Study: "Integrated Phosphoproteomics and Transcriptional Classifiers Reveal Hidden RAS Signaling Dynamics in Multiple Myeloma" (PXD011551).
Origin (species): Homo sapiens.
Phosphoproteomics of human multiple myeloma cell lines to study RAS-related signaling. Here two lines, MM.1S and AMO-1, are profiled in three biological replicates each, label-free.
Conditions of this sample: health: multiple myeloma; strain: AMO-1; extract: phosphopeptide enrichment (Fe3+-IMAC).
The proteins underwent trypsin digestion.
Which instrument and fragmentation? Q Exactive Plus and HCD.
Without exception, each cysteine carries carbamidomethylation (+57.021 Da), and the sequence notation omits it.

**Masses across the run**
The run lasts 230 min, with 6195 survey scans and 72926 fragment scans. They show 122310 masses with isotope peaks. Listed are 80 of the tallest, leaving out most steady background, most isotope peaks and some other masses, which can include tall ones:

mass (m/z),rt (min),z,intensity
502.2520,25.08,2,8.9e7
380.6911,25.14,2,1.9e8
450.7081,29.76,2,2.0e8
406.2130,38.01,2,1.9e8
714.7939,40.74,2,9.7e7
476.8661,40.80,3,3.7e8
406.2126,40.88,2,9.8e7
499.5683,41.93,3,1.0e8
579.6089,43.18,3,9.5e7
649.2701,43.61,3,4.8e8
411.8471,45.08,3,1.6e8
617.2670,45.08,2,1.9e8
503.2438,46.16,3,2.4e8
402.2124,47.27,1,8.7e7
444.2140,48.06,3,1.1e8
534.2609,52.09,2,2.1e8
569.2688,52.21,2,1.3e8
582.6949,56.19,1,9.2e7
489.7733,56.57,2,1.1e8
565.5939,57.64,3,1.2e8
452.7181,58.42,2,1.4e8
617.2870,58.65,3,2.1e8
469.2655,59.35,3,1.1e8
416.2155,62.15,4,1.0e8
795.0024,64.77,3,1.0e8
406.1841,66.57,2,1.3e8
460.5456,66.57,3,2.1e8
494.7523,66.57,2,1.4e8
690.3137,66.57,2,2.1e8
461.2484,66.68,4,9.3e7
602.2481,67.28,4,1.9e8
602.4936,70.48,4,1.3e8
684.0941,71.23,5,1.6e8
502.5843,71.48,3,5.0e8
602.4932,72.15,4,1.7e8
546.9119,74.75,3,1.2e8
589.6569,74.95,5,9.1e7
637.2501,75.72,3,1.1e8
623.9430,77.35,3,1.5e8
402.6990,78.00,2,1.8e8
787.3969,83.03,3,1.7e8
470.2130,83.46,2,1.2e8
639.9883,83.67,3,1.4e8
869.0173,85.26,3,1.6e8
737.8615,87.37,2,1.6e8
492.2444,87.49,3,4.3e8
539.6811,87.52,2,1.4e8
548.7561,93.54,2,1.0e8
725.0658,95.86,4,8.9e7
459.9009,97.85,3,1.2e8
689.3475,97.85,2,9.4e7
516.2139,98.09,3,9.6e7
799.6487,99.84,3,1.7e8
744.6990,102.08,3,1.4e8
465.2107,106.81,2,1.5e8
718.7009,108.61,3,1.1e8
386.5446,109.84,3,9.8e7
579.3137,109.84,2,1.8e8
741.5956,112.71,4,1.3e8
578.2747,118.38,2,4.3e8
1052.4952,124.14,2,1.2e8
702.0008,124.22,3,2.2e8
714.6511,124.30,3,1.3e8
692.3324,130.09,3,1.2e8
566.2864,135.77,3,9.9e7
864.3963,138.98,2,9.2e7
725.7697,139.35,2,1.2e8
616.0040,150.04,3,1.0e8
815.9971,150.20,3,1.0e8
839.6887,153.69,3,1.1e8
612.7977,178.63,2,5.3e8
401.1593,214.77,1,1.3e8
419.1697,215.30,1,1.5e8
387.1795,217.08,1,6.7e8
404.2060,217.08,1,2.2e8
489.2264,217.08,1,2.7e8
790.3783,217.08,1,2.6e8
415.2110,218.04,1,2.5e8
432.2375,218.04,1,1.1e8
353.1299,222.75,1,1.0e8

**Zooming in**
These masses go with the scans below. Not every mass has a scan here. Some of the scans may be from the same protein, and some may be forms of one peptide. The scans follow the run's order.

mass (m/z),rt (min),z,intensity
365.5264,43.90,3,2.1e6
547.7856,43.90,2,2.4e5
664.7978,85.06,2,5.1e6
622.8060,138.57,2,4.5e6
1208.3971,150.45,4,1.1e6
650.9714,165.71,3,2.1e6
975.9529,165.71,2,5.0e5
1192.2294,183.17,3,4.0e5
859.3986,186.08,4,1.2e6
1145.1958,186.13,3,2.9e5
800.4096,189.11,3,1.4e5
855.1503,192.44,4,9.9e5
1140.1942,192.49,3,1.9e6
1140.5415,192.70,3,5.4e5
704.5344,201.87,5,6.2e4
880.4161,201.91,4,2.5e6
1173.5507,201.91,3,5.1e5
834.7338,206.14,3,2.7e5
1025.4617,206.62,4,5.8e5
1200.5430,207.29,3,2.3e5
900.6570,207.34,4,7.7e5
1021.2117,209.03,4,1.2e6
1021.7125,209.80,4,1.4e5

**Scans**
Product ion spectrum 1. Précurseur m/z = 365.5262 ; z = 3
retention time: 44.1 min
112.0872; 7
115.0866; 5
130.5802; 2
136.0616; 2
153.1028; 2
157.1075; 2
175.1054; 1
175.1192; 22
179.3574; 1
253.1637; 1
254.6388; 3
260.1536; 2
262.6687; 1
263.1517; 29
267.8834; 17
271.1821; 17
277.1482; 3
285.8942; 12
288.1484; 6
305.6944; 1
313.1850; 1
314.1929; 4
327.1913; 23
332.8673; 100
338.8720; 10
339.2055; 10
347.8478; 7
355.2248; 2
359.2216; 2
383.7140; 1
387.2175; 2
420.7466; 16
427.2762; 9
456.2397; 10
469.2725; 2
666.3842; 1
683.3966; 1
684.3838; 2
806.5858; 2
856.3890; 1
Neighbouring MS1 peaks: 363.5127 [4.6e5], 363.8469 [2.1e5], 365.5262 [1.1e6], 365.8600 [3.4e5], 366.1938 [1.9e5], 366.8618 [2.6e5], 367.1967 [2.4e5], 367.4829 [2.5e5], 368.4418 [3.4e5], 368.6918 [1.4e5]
Peptide: RMVS(+79.97)PLRR
Est. probability: 99%
From: CREB-regulated transcription coactivator 2 (CRTC2, Q53ET0)
Ion assignments: {"imm R-NH3": 112.09, "y1-H2O+": 157.11, "y1+": 175.12, "a2+": 260.15, "y4-NH3++": 262.67, "y4++": 271.18, "b5-H3PO4++": 277.15, "b2+": 288.15, "y5-H3PO4++": 305.69, "y2-NH3+": 314.19, "precursor-H3PO4+++": 332.87, "y6-H3PO4++": 355.22, "a3+": 359.22, "b3+": 387.22, "y7-H3PO4++": 420.75, "y3-NH3+": 427.28, "b4-H3PO4+": 456.24, "b6-H3PO4+": 666.38}

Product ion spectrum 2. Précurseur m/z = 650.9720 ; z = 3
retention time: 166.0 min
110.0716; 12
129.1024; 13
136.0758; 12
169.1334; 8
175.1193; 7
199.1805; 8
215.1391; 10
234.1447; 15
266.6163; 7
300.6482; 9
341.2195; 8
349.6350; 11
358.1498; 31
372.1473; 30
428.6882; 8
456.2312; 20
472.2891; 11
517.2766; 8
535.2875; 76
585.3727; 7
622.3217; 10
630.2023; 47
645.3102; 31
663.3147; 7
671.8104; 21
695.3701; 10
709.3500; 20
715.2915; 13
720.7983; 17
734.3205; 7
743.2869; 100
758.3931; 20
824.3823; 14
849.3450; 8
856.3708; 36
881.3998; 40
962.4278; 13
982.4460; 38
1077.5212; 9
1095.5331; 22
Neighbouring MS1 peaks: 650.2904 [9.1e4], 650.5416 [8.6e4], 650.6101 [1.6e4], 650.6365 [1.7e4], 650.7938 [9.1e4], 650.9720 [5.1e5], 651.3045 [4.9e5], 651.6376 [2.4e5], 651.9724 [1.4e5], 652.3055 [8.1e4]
Peptide: HGS(+79.97)GPNIILTGDSSPGFSK
Est. probability: 99%
From: CREB-regulated transcription coactivator 2 (CRTC2, Q53ET0)
Ion assignments: {"imm H": 110.07, "y1-H2O+": 129.10, "internal LT": 215.14, "y2+": 234.14, "b6-H3PO4++": 266.62, "internal NII": 341.22, "b7++": 372.15, "b8++": 428.69, "y5-H2O+": 517.28, "y5+": 535.29, "y6+": 622.32, "b6+": 630.20, "b7-H3PO4+": 645.31, "y7+": 709.35, "a7+": 715.29, "b7+": 743.29, "b8-H3PO4+": 758.39, "y8+": 824.38, "b8+": 856.37, "y9+": 881.40, "y10+": 982.45, "y11-H2O+": 1077.52, "y11+": 1095.53}

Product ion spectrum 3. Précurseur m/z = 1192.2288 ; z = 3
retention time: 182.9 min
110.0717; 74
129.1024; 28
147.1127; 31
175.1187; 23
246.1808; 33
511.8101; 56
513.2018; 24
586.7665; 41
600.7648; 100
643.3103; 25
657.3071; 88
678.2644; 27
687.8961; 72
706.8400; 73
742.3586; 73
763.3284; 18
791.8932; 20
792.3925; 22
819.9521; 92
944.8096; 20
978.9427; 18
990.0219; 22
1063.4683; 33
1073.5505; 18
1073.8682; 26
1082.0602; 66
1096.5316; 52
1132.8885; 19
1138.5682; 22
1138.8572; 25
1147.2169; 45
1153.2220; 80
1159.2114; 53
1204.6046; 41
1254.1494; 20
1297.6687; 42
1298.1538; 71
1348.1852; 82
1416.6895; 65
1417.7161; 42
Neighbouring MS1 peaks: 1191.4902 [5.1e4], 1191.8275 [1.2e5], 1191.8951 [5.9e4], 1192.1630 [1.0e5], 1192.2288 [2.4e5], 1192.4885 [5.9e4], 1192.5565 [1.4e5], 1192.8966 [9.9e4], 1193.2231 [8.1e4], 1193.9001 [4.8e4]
Peptide: TSSDS(+79.97)ALHTSVMNPSPQDTYPGPTPPSILPSRR via the M+1 peak
Est. probability: 25%
Other candidates: TSS(+79.97)DSALHTSVMNPSPQDTYPGPTPPSILPSRR via the M+1 peak, probability 25%; TS(+79.97)SDSALHTSVMNPSPQDTYPGPTPPSILPSRR via the M+1 peak, probability 25%; T(+79.97)SSDSALHTSVMNPSPQDTYPGPTPPSILPSRR via the M+1 peak, probability 15%
These differ only in where the modification sits.
From: CREB-regulated transcription coactivator 2 (CRTC2, Q53ET0)
Ion assignments (best match): {"imm H": 110.07, "y1+": 175.12, "y9++": 511.81, "y13++": 687.90, "y15++": 819.95, "y18++": 990.02, "y20-NH3++": 1073.55, "y20++": 1082.06, "y22++": 1204.60, "y23++": 1254.15, "y24++": 1297.67, "y25++": 1348.19}

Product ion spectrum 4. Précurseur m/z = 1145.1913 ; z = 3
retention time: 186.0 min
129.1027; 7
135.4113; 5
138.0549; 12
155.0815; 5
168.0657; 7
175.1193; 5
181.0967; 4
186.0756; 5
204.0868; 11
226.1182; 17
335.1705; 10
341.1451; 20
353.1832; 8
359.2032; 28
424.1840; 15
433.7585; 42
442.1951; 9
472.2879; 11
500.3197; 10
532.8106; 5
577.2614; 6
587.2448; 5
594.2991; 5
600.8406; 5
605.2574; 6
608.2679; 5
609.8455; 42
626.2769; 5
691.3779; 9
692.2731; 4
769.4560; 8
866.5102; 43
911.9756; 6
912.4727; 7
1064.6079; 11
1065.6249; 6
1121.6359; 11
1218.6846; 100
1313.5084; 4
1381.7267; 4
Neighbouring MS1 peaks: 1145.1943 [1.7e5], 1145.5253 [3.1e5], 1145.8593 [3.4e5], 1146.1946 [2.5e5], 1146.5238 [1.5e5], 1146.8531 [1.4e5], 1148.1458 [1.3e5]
Peptide: TSSDS(+79.97)ALHTSVM(+15.99)NPSPQDTYPGPTPPSILPSR
Est. probability: 20%
Other candidates: TS(+79.97)SDSALHTSVM(+15.99)NPSPQDTYPGPTPPSILPSR, probability 20%; TSS(+79.97)DSALHTSVM(+15.99)NPSPQDTYPGPTPPSILPSR, probability 20%; T(+79.97)SSDSALHTSVM(+15.99)NPSPQDTYPGPTPPSILPSR, probability 15%; none of these, probability 25%
These differ only in where the modification sits.
From: CREB-regulated transcription coactivator 2 (CRTC2, Q53ET0), if the peptide is right
Ion assignments (best match): {"internal PG": 155.08, "y1+": 175.12, "internal PQ": 226.12, "internal PQD": 341.15, "internal PGPT": 353.18, "y3+": 359.20, "y8++": 433.76, "internal PQDT": 442.20, "y4+": 472.29, "y10++": 532.81, "y12-H2O++": 600.84, "internal PQDTY": 605.26, "b12-H3PO4++": 608.27, "y12++": 609.85, "internal PSPQDT": 626.28, "y13++": 691.38, "y7+": 769.46, "y8+": 866.51, "y17++": 911.98, "y17++ isotope": 912.47, "y10+": 1064.61, "y11+": 1121.64, "y12+": 1218.68, "b12+": 1313.51}

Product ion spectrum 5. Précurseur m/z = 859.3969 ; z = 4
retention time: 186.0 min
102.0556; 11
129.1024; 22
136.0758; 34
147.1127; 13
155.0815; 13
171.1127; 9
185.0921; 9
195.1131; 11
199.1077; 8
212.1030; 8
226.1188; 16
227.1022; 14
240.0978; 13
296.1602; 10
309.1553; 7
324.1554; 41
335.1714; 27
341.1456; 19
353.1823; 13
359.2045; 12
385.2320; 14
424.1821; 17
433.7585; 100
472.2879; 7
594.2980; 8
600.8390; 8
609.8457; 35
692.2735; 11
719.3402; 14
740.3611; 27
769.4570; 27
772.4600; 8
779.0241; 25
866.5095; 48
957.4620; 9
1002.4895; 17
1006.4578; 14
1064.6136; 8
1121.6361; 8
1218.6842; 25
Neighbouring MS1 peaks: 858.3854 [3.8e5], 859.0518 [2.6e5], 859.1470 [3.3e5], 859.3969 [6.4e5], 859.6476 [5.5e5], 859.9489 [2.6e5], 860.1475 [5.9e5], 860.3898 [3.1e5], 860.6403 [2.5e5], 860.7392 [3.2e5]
Peptide: TSSDSALHTSVM(+15.99)NPS(+79.97)PQDTYPGPTPPSILPSR via the M+1 peak
Est. probability: 15%
Other candidates: TS(+79.97)SDSALHTSVM(+15.99)NPSPQDTYPGPTPPSILPSR via the M+1 peak, probability 10%; TSS(+79.97)DSALHTSVM(+15.99)NPSPQDTYPGPTPPSILPSR via the M+1 peak, probability 10%; TSSDS(+79.97)ALHTSVM(+15.99)NPSPQDTYPGPTPPSILPSR via the M+1 peak, probability 5%; none of these, probability 60%
These differ only in where the modification sits.
From: CREB-regulated transcription coactivator 2 (CRTC2, Q53ET0), if the peptide is right
Ion assignments (best match): {"imm Y": 136.08, "internal PG": 155.08, "internal PT-CO": 171.11, "internal PS": 185.09, "internal PP": 195.11, "internal PT": 199.11, "internal NP": 212.10, "internal PQ": 226.12, "internal PTP": 296.16, "internal PQD": 341.15, "internal PGPT": 353.18, "y3+": 359.20, "y7++": 385.23, "y8++": 433.76, "y4+": 472.29, "y12-H2O++": 600.84, "y12++": 609.85, "y7+": 769.46, "y8+": 866.51, "y10+": 1064.61, "y11+": 1121.64, "y12+": 1218.68}

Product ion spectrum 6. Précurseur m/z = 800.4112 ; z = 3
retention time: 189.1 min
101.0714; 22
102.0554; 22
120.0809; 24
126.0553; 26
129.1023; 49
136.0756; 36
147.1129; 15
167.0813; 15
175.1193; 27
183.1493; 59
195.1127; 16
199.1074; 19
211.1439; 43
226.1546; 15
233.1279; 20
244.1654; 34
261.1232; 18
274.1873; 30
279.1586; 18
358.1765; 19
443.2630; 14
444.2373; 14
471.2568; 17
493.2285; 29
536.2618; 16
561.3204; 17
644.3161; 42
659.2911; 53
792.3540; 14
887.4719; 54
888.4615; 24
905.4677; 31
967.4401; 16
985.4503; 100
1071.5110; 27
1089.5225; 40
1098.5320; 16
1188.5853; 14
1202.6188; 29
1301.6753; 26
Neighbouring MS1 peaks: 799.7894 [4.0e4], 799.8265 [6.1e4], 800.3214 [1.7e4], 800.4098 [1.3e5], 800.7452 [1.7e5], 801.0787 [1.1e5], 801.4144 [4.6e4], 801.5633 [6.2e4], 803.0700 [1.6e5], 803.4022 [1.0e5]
Peptide: LPPYPYSSPSLVLPTQPHT(+79.97)PK
Est. probability: 90%
From: CREB-regulated transcription coactivator 2 (CRTC2, Q53ET0)
Ion assignments: {"imm Q": 101.07, "y1-H2O+": 129.10, "imm Y": 136.08, "y1+": 147.11, "a2+": 183.15, "internal PP": 195.11, "internal PT": 199.11, "b2+": 211.14, "y2-H2O+": 226.15, "internal PY-CO": 233.13, "y2+": 244.17, "internal PY": 261.12, "internal PPY": 358.18, "a4+": 443.26, "y8-H3PO4++": 444.24, "b4+": 471.26, "y8++": 493.23, "y5+": 659.29, "y8-H3PO4+": 887.47, "y8-H2O+": 967.44, "y8+": 985.45, "b10-H2O+": 1071.51, "b10+": 1089.52, "y9+": 1098.53, "b11+": 1202.62, "b12+": 1301.68}

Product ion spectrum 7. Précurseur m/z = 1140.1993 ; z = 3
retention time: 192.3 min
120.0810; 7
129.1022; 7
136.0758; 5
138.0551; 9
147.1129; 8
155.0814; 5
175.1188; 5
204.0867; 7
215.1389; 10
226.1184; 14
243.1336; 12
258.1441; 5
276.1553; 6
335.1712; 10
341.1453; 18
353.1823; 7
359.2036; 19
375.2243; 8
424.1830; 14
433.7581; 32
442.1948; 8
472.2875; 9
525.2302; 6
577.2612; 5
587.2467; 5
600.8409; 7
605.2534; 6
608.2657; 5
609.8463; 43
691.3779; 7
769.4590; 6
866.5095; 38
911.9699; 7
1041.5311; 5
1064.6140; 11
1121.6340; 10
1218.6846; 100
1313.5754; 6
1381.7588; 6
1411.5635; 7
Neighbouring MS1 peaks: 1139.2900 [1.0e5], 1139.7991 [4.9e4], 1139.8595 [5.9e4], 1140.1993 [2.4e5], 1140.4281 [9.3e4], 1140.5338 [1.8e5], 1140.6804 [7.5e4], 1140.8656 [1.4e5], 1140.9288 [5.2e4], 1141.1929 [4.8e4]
Peptide: T(+79.97)SSDSALHTSVMNPSPQDTYPGPTPPSILPSR via the M+1 peak
Est. probability: 20%
Other candidates: TSSDS(+79.97)ALHTSVMNPSPQDTYPGPTPPSILPSR via the M+1 peak, probability 15%; TSS(+79.97)DSALHTSVMNPSPQDTYPGPTPPSILPSR via the M+1 peak, probability 15%; TS(+79.97)SDSALHTSVMNPSPQDTYPGPTPPSILPSR via the M+1 peak, probability 15%; none of these, probability 35%
These differ only in where the modification sits.
From: CREB-regulated transcription coactivator 2 (CRTC2, Q53ET0), if the peptide is right
Ion assignments (best match): {"imm Y": 136.08, "internal PG": 155.08, "y1+": 175.12, "internal PQ": 226.12, "internal PQD": 341.15, "internal PGPT": 353.18, "y3+": 359.20, "y8++": 433.76, "internal PQDT": 442.19, "y4+": 472.29, "internal PSPQD": 525.23, "y12-H2O++": 600.84, "internal PQDTY": 605.25, "y12++": 609.85, "y13++": 691.38, "y7+": 769.46, "y8+": 866.51, "y17++": 911.97, "y10+": 1064.61, "y11+": 1121.63, "y12+": 1218.68, "b13-H3PO4+": 1313.58, "y13+": 1381.76, "b13+": 1411.56}

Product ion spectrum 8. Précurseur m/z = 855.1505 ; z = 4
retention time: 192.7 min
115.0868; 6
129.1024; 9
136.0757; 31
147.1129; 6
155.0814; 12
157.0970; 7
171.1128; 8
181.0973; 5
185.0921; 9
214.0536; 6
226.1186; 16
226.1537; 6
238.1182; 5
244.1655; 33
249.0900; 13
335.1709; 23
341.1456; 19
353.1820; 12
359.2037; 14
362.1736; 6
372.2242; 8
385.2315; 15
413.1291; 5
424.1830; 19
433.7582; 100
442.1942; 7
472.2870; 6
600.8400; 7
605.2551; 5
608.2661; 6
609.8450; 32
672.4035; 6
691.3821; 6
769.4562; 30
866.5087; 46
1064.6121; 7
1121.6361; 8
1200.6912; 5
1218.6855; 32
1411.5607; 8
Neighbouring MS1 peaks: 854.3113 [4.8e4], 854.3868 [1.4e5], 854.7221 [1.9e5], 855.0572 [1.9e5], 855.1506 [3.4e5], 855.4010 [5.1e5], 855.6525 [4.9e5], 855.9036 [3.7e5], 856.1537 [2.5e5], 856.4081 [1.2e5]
Peptide: TS(+79.97)SDSALHTSVMNPSPQDTYPGPTPPSILPSR
Est. probability: 15%
Other candidates: TSSDSALHTS(+79.97)VMNPSPQDTYPGPTPPSILPSR, probability 15%; T(+79.97)SSDSALHTSVMNPSPQDTYPGPTPPSILPSR, probability 15%; TSS(+79.97)DSALHTSVMNPSPQDTYPGPTPPSILPSR, probability 15%; none of these, probability 40%
These differ only in where the modification sits.
From: CREB-regulated transcription coactivator 2 (CRTC2, Q53ET0), if the peptide is right
Ion assignments (best match): {"imm Y": 136.08, "internal PG": 155.08, "internal PS-CO": 157.10, "internal PS": 185.09, "internal PQ": 226.12, "internal PQD": 341.15, "internal PGPT": 353.18, "y3+": 359.20, "internal TYP": 362.17, "y7++": 385.23, "y8++": 433.76, "internal PQDT": 442.19, "y4+": 472.29, "y12-H2O++": 600.84, "internal PQDTY": 605.26, "y12++": 609.85, "y6+": 672.40, "y13++": 691.38, "y7+": 769.46, "y8+": 866.51, "y10+": 1064.61, "y11+": 1121.64, "y12+": 1218.69, "b13+": 1411.56}

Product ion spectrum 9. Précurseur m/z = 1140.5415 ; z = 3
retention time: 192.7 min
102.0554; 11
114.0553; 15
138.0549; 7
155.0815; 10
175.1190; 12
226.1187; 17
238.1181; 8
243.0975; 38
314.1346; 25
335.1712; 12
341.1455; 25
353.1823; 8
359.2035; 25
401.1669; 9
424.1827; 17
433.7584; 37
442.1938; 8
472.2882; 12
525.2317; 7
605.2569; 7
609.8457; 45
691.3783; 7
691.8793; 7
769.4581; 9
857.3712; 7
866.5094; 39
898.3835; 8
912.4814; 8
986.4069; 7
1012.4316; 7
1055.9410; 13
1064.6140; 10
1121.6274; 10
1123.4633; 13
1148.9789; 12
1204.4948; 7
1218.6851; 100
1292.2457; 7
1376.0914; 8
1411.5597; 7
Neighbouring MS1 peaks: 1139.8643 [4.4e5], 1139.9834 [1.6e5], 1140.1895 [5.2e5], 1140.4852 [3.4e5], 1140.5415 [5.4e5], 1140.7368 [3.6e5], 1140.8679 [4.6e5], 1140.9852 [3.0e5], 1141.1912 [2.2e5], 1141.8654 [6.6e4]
Peptide: TS(+79.97)SDSALHTSVMNPSPQDTYPGPTPPSILPSR via the M+2 peak
Est. probability: 20%
Other candidates: TSSDS(+79.97)ALHTSVMNPSPQDTYPGPTPPSILPSR via the M+2 peak, probability 20%; TSS(+79.97)DSALHTSVMNPSPQDTYPGPTPPSILPSR via the M+2 peak, probability 20%; TSSDSALHTS(+79.97)VMNPSPQDTYPGPTPPSILPSR via the M+2 peak, probability 15%; none of these, probability 25%
These differ only in where the modification sits.
From: CREB-regulated transcription coactivator 2 (CRTC2, Q53ET0), if the peptide is right
Ion assignments (best match): {"internal PG": 155.08, "y1+": 175.12, "internal PQ": 226.12, "internal PQD": 341.15, "internal PGPT": 353.18, "y3+": 359.20, "y8++": 433.76, "internal PQDT": 442.19, "y4+": 472.29, "internal PSPQD": 525.23, "internal PQDTY": 605.26, "y12++": 609.85, "y13++": 691.38, "y13++ isotope": 691.88, "y7+": 769.46, "y8+": 866.51, "y10+": 1064.61, "y11+": 1121.63, "b21++": 1148.98, "y12+": 1218.69, "b13+": 1411.56}

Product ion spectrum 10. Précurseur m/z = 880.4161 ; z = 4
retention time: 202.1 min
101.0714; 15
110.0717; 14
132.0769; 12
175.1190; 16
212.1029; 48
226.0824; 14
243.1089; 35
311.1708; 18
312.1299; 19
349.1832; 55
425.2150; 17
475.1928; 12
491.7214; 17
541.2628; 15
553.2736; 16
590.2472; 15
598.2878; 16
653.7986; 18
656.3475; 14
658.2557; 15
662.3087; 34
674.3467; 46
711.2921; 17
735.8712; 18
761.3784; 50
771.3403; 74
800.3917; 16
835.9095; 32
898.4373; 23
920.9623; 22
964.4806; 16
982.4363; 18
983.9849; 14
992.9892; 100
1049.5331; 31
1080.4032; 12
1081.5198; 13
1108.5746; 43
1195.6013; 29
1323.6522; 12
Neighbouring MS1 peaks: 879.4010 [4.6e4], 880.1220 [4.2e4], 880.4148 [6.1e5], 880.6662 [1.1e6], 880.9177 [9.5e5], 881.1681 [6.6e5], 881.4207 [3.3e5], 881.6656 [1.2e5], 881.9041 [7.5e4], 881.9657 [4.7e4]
Peptide: SSHYGGS(+79.97)LPNVNQIGSGLAEFQSPLHSPLDSSR
Est. probability: 98%
From: CREB-regulated transcription coactivator 2 (CRTC2, Q53ET0)
Ion assignments: {"imm Q": 101.07, "imm H": 110.07, "y1+": 175.12, "internal PN": 212.10, "internal NQ": 243.11, "internal PNV": 311.17, "b3+": 312.13, "y3+": 349.18, "internal PNVN": 425.22, "b4+": 475.19, "b10-H3PO4++": 491.72, "internal PNVNQ": 553.27, "b11++": 590.25, "b7-H3PO4+": 658.26, "b13-H3PO4++": 662.31, "y6+": 674.35, "b13++": 711.29, "y13++": 735.87, "y7+": 761.38, "b8-H3PO4+": 771.34, "y14++": 800.39, "y15++": 835.91, "y8+": 898.44, "y17++": 920.96, "y18++": 964.48, "b10-H3PO4+": 982.44, "y19-H2O++": 983.98, "y19++": 992.99, "y20++": 1049.53, "y10+": 1108.57, "y11+": 1195.60}

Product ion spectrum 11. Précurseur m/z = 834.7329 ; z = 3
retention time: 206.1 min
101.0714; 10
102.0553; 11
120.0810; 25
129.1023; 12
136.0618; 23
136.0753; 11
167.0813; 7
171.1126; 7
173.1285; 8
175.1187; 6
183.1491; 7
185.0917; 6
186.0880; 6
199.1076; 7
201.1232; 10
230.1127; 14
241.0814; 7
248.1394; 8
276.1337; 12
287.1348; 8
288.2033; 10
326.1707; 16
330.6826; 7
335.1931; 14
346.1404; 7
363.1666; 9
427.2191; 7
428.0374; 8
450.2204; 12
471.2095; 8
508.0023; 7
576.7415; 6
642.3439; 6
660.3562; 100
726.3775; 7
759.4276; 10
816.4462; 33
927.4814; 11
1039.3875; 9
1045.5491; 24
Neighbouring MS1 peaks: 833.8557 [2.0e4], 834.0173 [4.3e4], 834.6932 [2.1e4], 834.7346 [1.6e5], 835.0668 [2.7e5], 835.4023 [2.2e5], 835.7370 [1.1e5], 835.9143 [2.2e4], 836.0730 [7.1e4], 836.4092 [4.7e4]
Peptide: QFSPTMS(+79.97)PTLSSITQGVPLDTSK
Est. probability: 65%
Other candidates: QFSPTMSPTLS(+79.97)SITQGVPLDTSK, probability 5%; QFSPT(+79.97)MSPTLSSITQGVPLDTSK, probability 5%; QFSPTMSPTLSS(+79.97)ITQGVPLDTSK, probability 5%; none of these, probability 20%
These differ only in where the modification sits.
From: CREB-regulated transcription coactivator 2 (CRTC2, Q53ET0)
Ion assignments (best match): {"a1+": 101.07, "imm F": 120.08, "y1-H2O+": 129.10, "internal SP-H2O": 167.08, "internal PT-CO": 171.11, "internal LS-CO": 173.13, "internal SP": 185.09, "internal QG": 186.09, "internal PT": 199.11, "internal LS": 201.12, "internal TQ": 230.11, "a2+": 248.14, "b2+": 276.13, "internal TQG": 287.13, "internal PLD": 326.17, "y6++": 330.68, "y3+": 335.19, "b3-NH3+": 346.14, "b3+": 363.17, "internal PLDT": 427.22, "y4+": 450.22, "y6-H2O+": 642.34, "y6+": 660.36, "y7+": 759.43, "y8+": 816.45, "y9-NH3+": 927.48, "b9-H2O+": 1039.39, "y10+": 1045.55}

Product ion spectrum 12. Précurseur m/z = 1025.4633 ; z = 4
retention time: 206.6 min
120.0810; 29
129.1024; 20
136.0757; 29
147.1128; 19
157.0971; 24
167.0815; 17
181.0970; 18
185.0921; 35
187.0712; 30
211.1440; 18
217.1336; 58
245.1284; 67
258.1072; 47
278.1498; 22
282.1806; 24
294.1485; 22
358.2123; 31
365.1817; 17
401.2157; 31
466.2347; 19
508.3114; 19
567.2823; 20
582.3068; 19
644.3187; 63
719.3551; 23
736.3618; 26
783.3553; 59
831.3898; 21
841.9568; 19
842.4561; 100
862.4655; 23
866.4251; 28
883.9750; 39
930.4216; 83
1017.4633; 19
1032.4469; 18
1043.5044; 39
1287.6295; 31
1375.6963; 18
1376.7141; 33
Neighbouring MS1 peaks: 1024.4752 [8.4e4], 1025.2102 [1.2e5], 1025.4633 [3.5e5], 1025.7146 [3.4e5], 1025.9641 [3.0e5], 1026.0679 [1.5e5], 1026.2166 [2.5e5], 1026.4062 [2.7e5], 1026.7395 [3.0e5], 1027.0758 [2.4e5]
Peptide: GEAYEPLAWNPEES(+79.97)TGGPHSAPPTAPSPFLFSETTAM(+15.99)K via the M+1 peak
Est. probability: 30%
Other candidates: GEAYEPLAWNPEESTGGPHS(+79.97)APPTAPSPFLFSETTAM(+15.99)K via the M+1 peak, probability 25%; GEAYEPLAWNPEESTGGPHSAPPT(+79.97)APSPFLFSETTAM(+15.99)K via the M+1 peak, probability 15%; GEAYEPLAWNPEEST(+79.97)GGPHSAPPTAPSPFLFSETTAM(+15.99)K via the M+1 peak, probability 15%; none of these, probability 15%
These differ only in where the modification sits.
From: Tumor necrosis factor alpha-induced protein 3 (TNFAIP3, P21580)
Ion assignments (best match): {"imm F": 120.08, "y1-H2O+": 129.10, "imm Y": 136.08, "y1+": 147.11, "internal PS-CO": 157.10, "internal PS-H2O": 167.08, "internal PS": 185.09, "b2+": 187.07, "internal PL": 211.14, "internal PF-CO": 217.13, "internal PF": 245.13, "b3+": 258.11, "internal PLA": 282.18, "y2+": 294.15, "internal PFL": 358.21, "y3+": 365.18, "y4+": 466.23, "y5+": 567.28, "internal PLAWN": 582.31, "y11++": 644.32, "y7-CH4SO+": 719.36, "y13++": 736.36, "y7+": 783.36, "b8+": 831.39, "y8-CH4SO+": 866.43, "y8+": 930.42, "b9+": 1017.46, "y9+": 1043.50, "y11+": 1287.63}

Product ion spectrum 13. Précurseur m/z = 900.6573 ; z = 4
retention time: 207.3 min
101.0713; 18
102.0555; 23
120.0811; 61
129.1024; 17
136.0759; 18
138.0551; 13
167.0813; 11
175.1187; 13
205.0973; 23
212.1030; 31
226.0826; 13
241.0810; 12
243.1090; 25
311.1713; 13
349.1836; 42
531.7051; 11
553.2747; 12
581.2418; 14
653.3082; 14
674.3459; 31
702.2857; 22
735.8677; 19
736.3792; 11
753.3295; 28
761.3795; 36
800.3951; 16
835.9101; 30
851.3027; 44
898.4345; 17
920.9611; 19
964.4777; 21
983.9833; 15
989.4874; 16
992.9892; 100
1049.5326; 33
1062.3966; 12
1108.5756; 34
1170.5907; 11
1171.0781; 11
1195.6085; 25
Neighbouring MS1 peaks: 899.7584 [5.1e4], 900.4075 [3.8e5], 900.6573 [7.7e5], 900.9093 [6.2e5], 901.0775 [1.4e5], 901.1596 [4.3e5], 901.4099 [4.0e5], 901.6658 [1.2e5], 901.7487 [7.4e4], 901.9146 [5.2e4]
Peptide: SS(+79.97)HYGGS(+79.97)LPNVNQIGSGLAEFQSPLHSPLDSSR via the M+1 peak
Est. probability: 35%
Other candidates: S(+79.97)SHYGGS(+79.97)LPNVNQIGSGLAEFQSPLHSPLDSSR via the M+1 peak, probability 20%; S(+79.97)S(+79.97)HYGGSLPNVNQIGSGLAEFQSPLHSPLDSSR via the M+1 peak, probability 15%; SSHY(+79.97)GGS(+79.97)LPNVNQIGSGLAEFQSPLHSPLDSSR via the M+1 peak, probability 10%; none of these, probability 20%
These differ only in where the modification sits.
From: CREB-regulated transcription coactivator 2 (CRTC2, Q53ET0), if the peptide is right
Ion assignments (best match): {"imm Q": 101.07, "imm E": 102.06, "imm F": 120.08, "imm Y": 136.08, "y1+": 175.12, "internal PN": 212.10, "internal NQ": 243.11, "internal PNV": 311.17, "y3+": 349.18, "b10-H3PO4++": 531.71, "internal PNVNQ": 553.27, "b11-H3PO4++": 581.24, "y6+": 674.35, "b13-H3PO4++": 702.29, "y13++": 735.87, "y7+": 761.38, "y14++": 800.40, "y15++": 835.91, "b8-H3PO4+": 851.30, "y8+": 898.43, "y17++": 920.96, "y18++": 964.48, "y19-H2O++": 983.98, "y19++": 992.99, "y20++": 1049.53, "b10-H3PO4+": 1062.40, "y10+": 1108.58, "y22++": 1170.59, "y11+": 1195.61}

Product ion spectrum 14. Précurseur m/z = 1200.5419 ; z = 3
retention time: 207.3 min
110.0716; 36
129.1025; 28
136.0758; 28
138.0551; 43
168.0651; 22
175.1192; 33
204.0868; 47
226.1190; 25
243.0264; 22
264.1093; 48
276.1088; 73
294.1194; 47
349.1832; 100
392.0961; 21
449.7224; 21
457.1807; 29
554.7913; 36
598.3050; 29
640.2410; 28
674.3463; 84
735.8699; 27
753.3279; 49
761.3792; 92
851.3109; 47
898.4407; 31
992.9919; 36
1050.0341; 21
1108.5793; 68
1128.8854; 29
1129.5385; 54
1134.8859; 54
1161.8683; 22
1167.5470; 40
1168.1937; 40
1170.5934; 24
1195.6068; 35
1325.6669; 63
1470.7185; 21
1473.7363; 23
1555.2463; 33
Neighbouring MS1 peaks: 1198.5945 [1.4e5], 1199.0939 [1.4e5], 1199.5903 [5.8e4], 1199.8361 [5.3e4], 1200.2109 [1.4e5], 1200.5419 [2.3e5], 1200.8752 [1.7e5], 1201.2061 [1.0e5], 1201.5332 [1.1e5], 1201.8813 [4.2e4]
Peptide: SS(+79.97)HYGGS(+79.97)LPNVNQIGSGLAEFQSPLHSPLDSSR via the M+1 peak
Est. probability: 65%
Other candidates: S(+79.97)SHYGGS(+79.97)LPNVNQIGSGLAEFQSPLHSPLDSSR via the M+1 peak, probability 20%
These differ only in where the modification sits.
From: CREB-regulated transcription coactivator 2 (CRTC2, Q53ET0)
Ion assignments (best match): {"imm H": 110.07, "imm Y": 136.08, "y1+": 175.12, "b3-H3PO4+": 294.12, "y3+": 349.18, "b3+": 392.10, "y8++": 449.72, "b4-H3PO4+": 457.18, "y10++": 554.79, "y11++": 598.31, "y6+": 674.35, "y13++": 735.87, "y7+": 761.38, "b8-H3PO4+": 851.31, "y8+": 898.44, "y19++": 992.99, "y10+": 1108.58, "precursor-H3PO4+++": 1167.55, "y22++": 1170.59, "y11+": 1195.61, "y25++": 1325.67, "y29-H3PO4++": 1473.74}

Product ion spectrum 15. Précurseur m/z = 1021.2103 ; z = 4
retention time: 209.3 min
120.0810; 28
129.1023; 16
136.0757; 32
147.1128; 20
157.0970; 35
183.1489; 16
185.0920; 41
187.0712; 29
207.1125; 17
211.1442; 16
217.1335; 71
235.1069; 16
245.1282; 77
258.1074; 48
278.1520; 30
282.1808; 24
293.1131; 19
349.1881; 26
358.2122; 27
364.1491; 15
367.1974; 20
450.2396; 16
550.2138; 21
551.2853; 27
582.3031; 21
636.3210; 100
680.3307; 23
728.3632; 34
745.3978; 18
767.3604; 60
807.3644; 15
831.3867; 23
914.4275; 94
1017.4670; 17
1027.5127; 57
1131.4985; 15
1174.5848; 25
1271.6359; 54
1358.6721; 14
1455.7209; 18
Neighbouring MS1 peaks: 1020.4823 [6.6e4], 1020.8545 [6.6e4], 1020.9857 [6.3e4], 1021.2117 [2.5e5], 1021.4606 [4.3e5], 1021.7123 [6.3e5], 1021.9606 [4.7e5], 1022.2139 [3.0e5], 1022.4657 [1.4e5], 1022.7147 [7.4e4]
Peptide: GEAYEPLAWNPEES(+79.97)TGGPHSAPPTAPSPFLFSETTAMK
Est. probability: 35%
Other candidates: GEAYEPLAWNPEESTGGPHS(+79.97)APPTAPSPFLFSETTAMK, probability 35%; GEAYEPLAWNPEEST(+79.97)GGPHSAPPTAPSPFLFSETTAMK, probability 20%; GEAYEPLAWNPEESTGGPHSAPPT(+79.97)APSPFLFSETTAMK, probability 10%
These differ only in where the modification sits.
From: Tumor necrosis factor alpha-induced protein 3 (TNFAIP3, P21580)
Ion assignments (best match): {"imm F": 120.08, "y1-H2O+": 129.10, "imm Y": 136.08, "y1+": 147.11, "internal PS-CO": 157.10, "internal PL-CO": 183.15, "internal PS": 185.09, "b2+": 187.07, "internal AY-CO": 207.11, "internal PL": 211.14, "internal PF-CO": 217.13, "internal AY": 235.11, "internal PF": 245.13, "b3+": 258.11, "y2+": 278.15, "internal PLA": 282.18, "internal YE": 293.11, "y3+": 349.19, "internal PFL": 358.21, "internal EAY": 364.15, "internal APPT": 367.20, "y4+": 450.24, "b5+": 550.21, "y5+": 551.29, "internal PLAWN": 582.30, "y11++": 636.32, "y6+": 680.33, "y13++": 728.36, "y7+": 767.36, "b8+": 831.39, "y8+": 914.43, "b9+": 1017.47, "y9+": 1027.51, "b10+": 1131.50, "y10+": 1174.58, "y11+": 1271.64, "y12+": 1358.67, "y13+": 1455.72}

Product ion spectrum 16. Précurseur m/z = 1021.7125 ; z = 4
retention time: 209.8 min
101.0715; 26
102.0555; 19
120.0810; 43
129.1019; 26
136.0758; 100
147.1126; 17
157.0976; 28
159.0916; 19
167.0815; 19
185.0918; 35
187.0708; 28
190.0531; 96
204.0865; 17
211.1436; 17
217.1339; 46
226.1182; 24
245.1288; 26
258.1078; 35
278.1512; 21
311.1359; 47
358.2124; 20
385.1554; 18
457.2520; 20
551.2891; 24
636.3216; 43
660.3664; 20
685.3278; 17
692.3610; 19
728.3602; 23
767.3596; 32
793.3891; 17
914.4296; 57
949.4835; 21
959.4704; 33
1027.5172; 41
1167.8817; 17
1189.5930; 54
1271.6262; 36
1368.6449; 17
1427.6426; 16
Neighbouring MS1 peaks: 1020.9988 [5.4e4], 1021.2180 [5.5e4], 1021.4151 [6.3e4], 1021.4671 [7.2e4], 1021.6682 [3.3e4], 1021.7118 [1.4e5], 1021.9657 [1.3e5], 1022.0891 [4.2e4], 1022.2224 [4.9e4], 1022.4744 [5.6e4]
Peptide: GEAYEPLAWNPEES(+79.97)TGGPHSAPPTAPSPFLFSETTAMK via the M+2 peak
Est. probability: 25%
Other candidates: GEAYEPLAWNPEESTGGPHS(+79.97)APPTAPSPFLFSETTAMK via the M+2 peak, probability 25%; GEAYEPLAWNPEESTGGPHSAPPT(+79.97)APSPFLFSETTAMK via the M+2 peak, probability 15%; GEAYEPLAWNPEEST(+79.97)GGPHSAPPTAPSPFLFSETTAMK via the M+2 peak, probability 15%; none of these, probability 20%
These differ only in where the modification sits.
From: Tumor necrosis factor alpha-induced protein 3 (TNFAIP3, P21580), if the peptide is right
Ion assignments (best match): {"imm E": 102.06, "imm F": 120.08, "y1-H2O+": 129.10, "imm Y": 136.08, "y1+": 147.11, "internal PS-CO": 157.10, "imm W": 159.09, "internal PS-H2O": 167.08, "internal PS": 185.09, "b2+": 187.07, "internal PL": 211.14, "internal PF-CO": 217.13, "internal PF": 245.13, "b3+": 258.11, "y2+": 278.15, "internal PFL": 358.21, "y5+": 551.29, "y11++": 636.32, "y13++": 728.36, "y7+": 767.36, "y8+": 914.43, "y9+": 1027.52, "y11+": 1271.63, "y27++": 1427.64}

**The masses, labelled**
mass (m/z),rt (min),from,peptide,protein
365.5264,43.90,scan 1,RMVS(+79.97)PLRR,CRTC2
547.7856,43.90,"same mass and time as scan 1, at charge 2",RMVS(+79.97)PLRR,CRTC2
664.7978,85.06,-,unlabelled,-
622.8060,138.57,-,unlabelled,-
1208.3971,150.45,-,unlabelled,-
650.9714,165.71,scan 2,HGS(+79.97)GPNIILTGDSSPGFSK,CRTC2
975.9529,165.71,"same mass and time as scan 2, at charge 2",HGS(+79.97)GPNIILTGDSSPGFSK,CRTC2
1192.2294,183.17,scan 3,TSSDS(+79.97)ALHTSVMNPSPQDTYPGPTPPSILPSRR via the M+1 peak (site uncertain),CRTC2
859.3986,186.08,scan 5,TSSDSALHTSVM(+15.99)NPS(+79.97)PQDTYPGPTPPSILPSR via the M+1 peak (only a guess),"CRTC2, if the peptide is right"
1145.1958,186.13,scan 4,TSSDS(+79.97)ALHTSVM(+15.99)NPSPQDTYPGPTPPSILPSR (only a guess),"CRTC2, if the peptide is right"
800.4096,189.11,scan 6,LPPYPYSSPSLVLPTQPHT(+79.97)PK,CRTC2
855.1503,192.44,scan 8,TS(+79.97)SDSALHTSVMNPSPQDTYPGPTPPSILPSR (only a guess),"CRTC2, if the peptide is right"
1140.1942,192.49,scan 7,T(+79.97)SSDSALHTSVMNPSPQDTYPGPTPPSILPSR via the M+1 peak (only a guess),"CRTC2, if the peptide is right"
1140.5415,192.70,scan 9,TS(+79.97)SDSALHTSVMNPSPQDTYPGPTPPSILPSR via the M+2 peak (only a guess),"CRTC2, if the peptide is right"
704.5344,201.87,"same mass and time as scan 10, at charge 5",SSHYGGS(+79.97)LPNVNQIGSGLAEFQSPLHSPLDSSR,CRTC2
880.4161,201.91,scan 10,SSHYGGS(+79.97)LPNVNQIGSGLAEFQSPLHSPLDSSR,CRTC2
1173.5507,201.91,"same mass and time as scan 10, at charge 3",SSHYGGS(+79.97)LPNVNQIGSGLAEFQSPLHSPLDSSR,CRTC2
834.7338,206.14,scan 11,QFSPTMS(+79.97)PTLSSITQGVPLDTSK (site uncertain),CRTC2
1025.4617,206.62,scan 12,GEAYEPLAWNPEES(+79.97)TGGPHSAPPTAPSPFLFSETTAM(+15.99)K via the M+1 peak (site uncertain),TNFAIP3
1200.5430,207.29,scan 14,SS(+79.97)HYGGS(+79.97)LPNVNQIGSGLAEFQSPLHSPLDSSR via the M+1 peak (site uncertain),CRTC2
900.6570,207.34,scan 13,SS(+79.97)HYGGS(+79.97)LPNVNQIGSGLAEFQSPLHSPLDSSR via the M+1 peak (only a guess),"CRTC2, if the peptide is right"
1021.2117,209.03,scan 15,GEAYEPLAWNPEES(+79.97)TGGPHSAPPTAPSPFLFSETTAMK (site uncertain),TNFAIP3
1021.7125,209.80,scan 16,GEAYEPLAWNPEES(+79.97)TGGPHSAPPTAPSPFLFSETTAMK via the M+2 peak (only a guess),"TNFAIP3, if the peptide is right"

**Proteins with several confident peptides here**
- Scans 1, 2, 3, 6, 10, 11 and 14: 6 peptides of CREB-regulated transcription coactivator 2 (CRTC2, Q53ET0). These scans cover residues 64-96, 113-120, 169-201, 454-476, 483-503 and 611-629 of its 693 residues. Scans 4, 5, 7, 8, 9 and 13 may belong here too.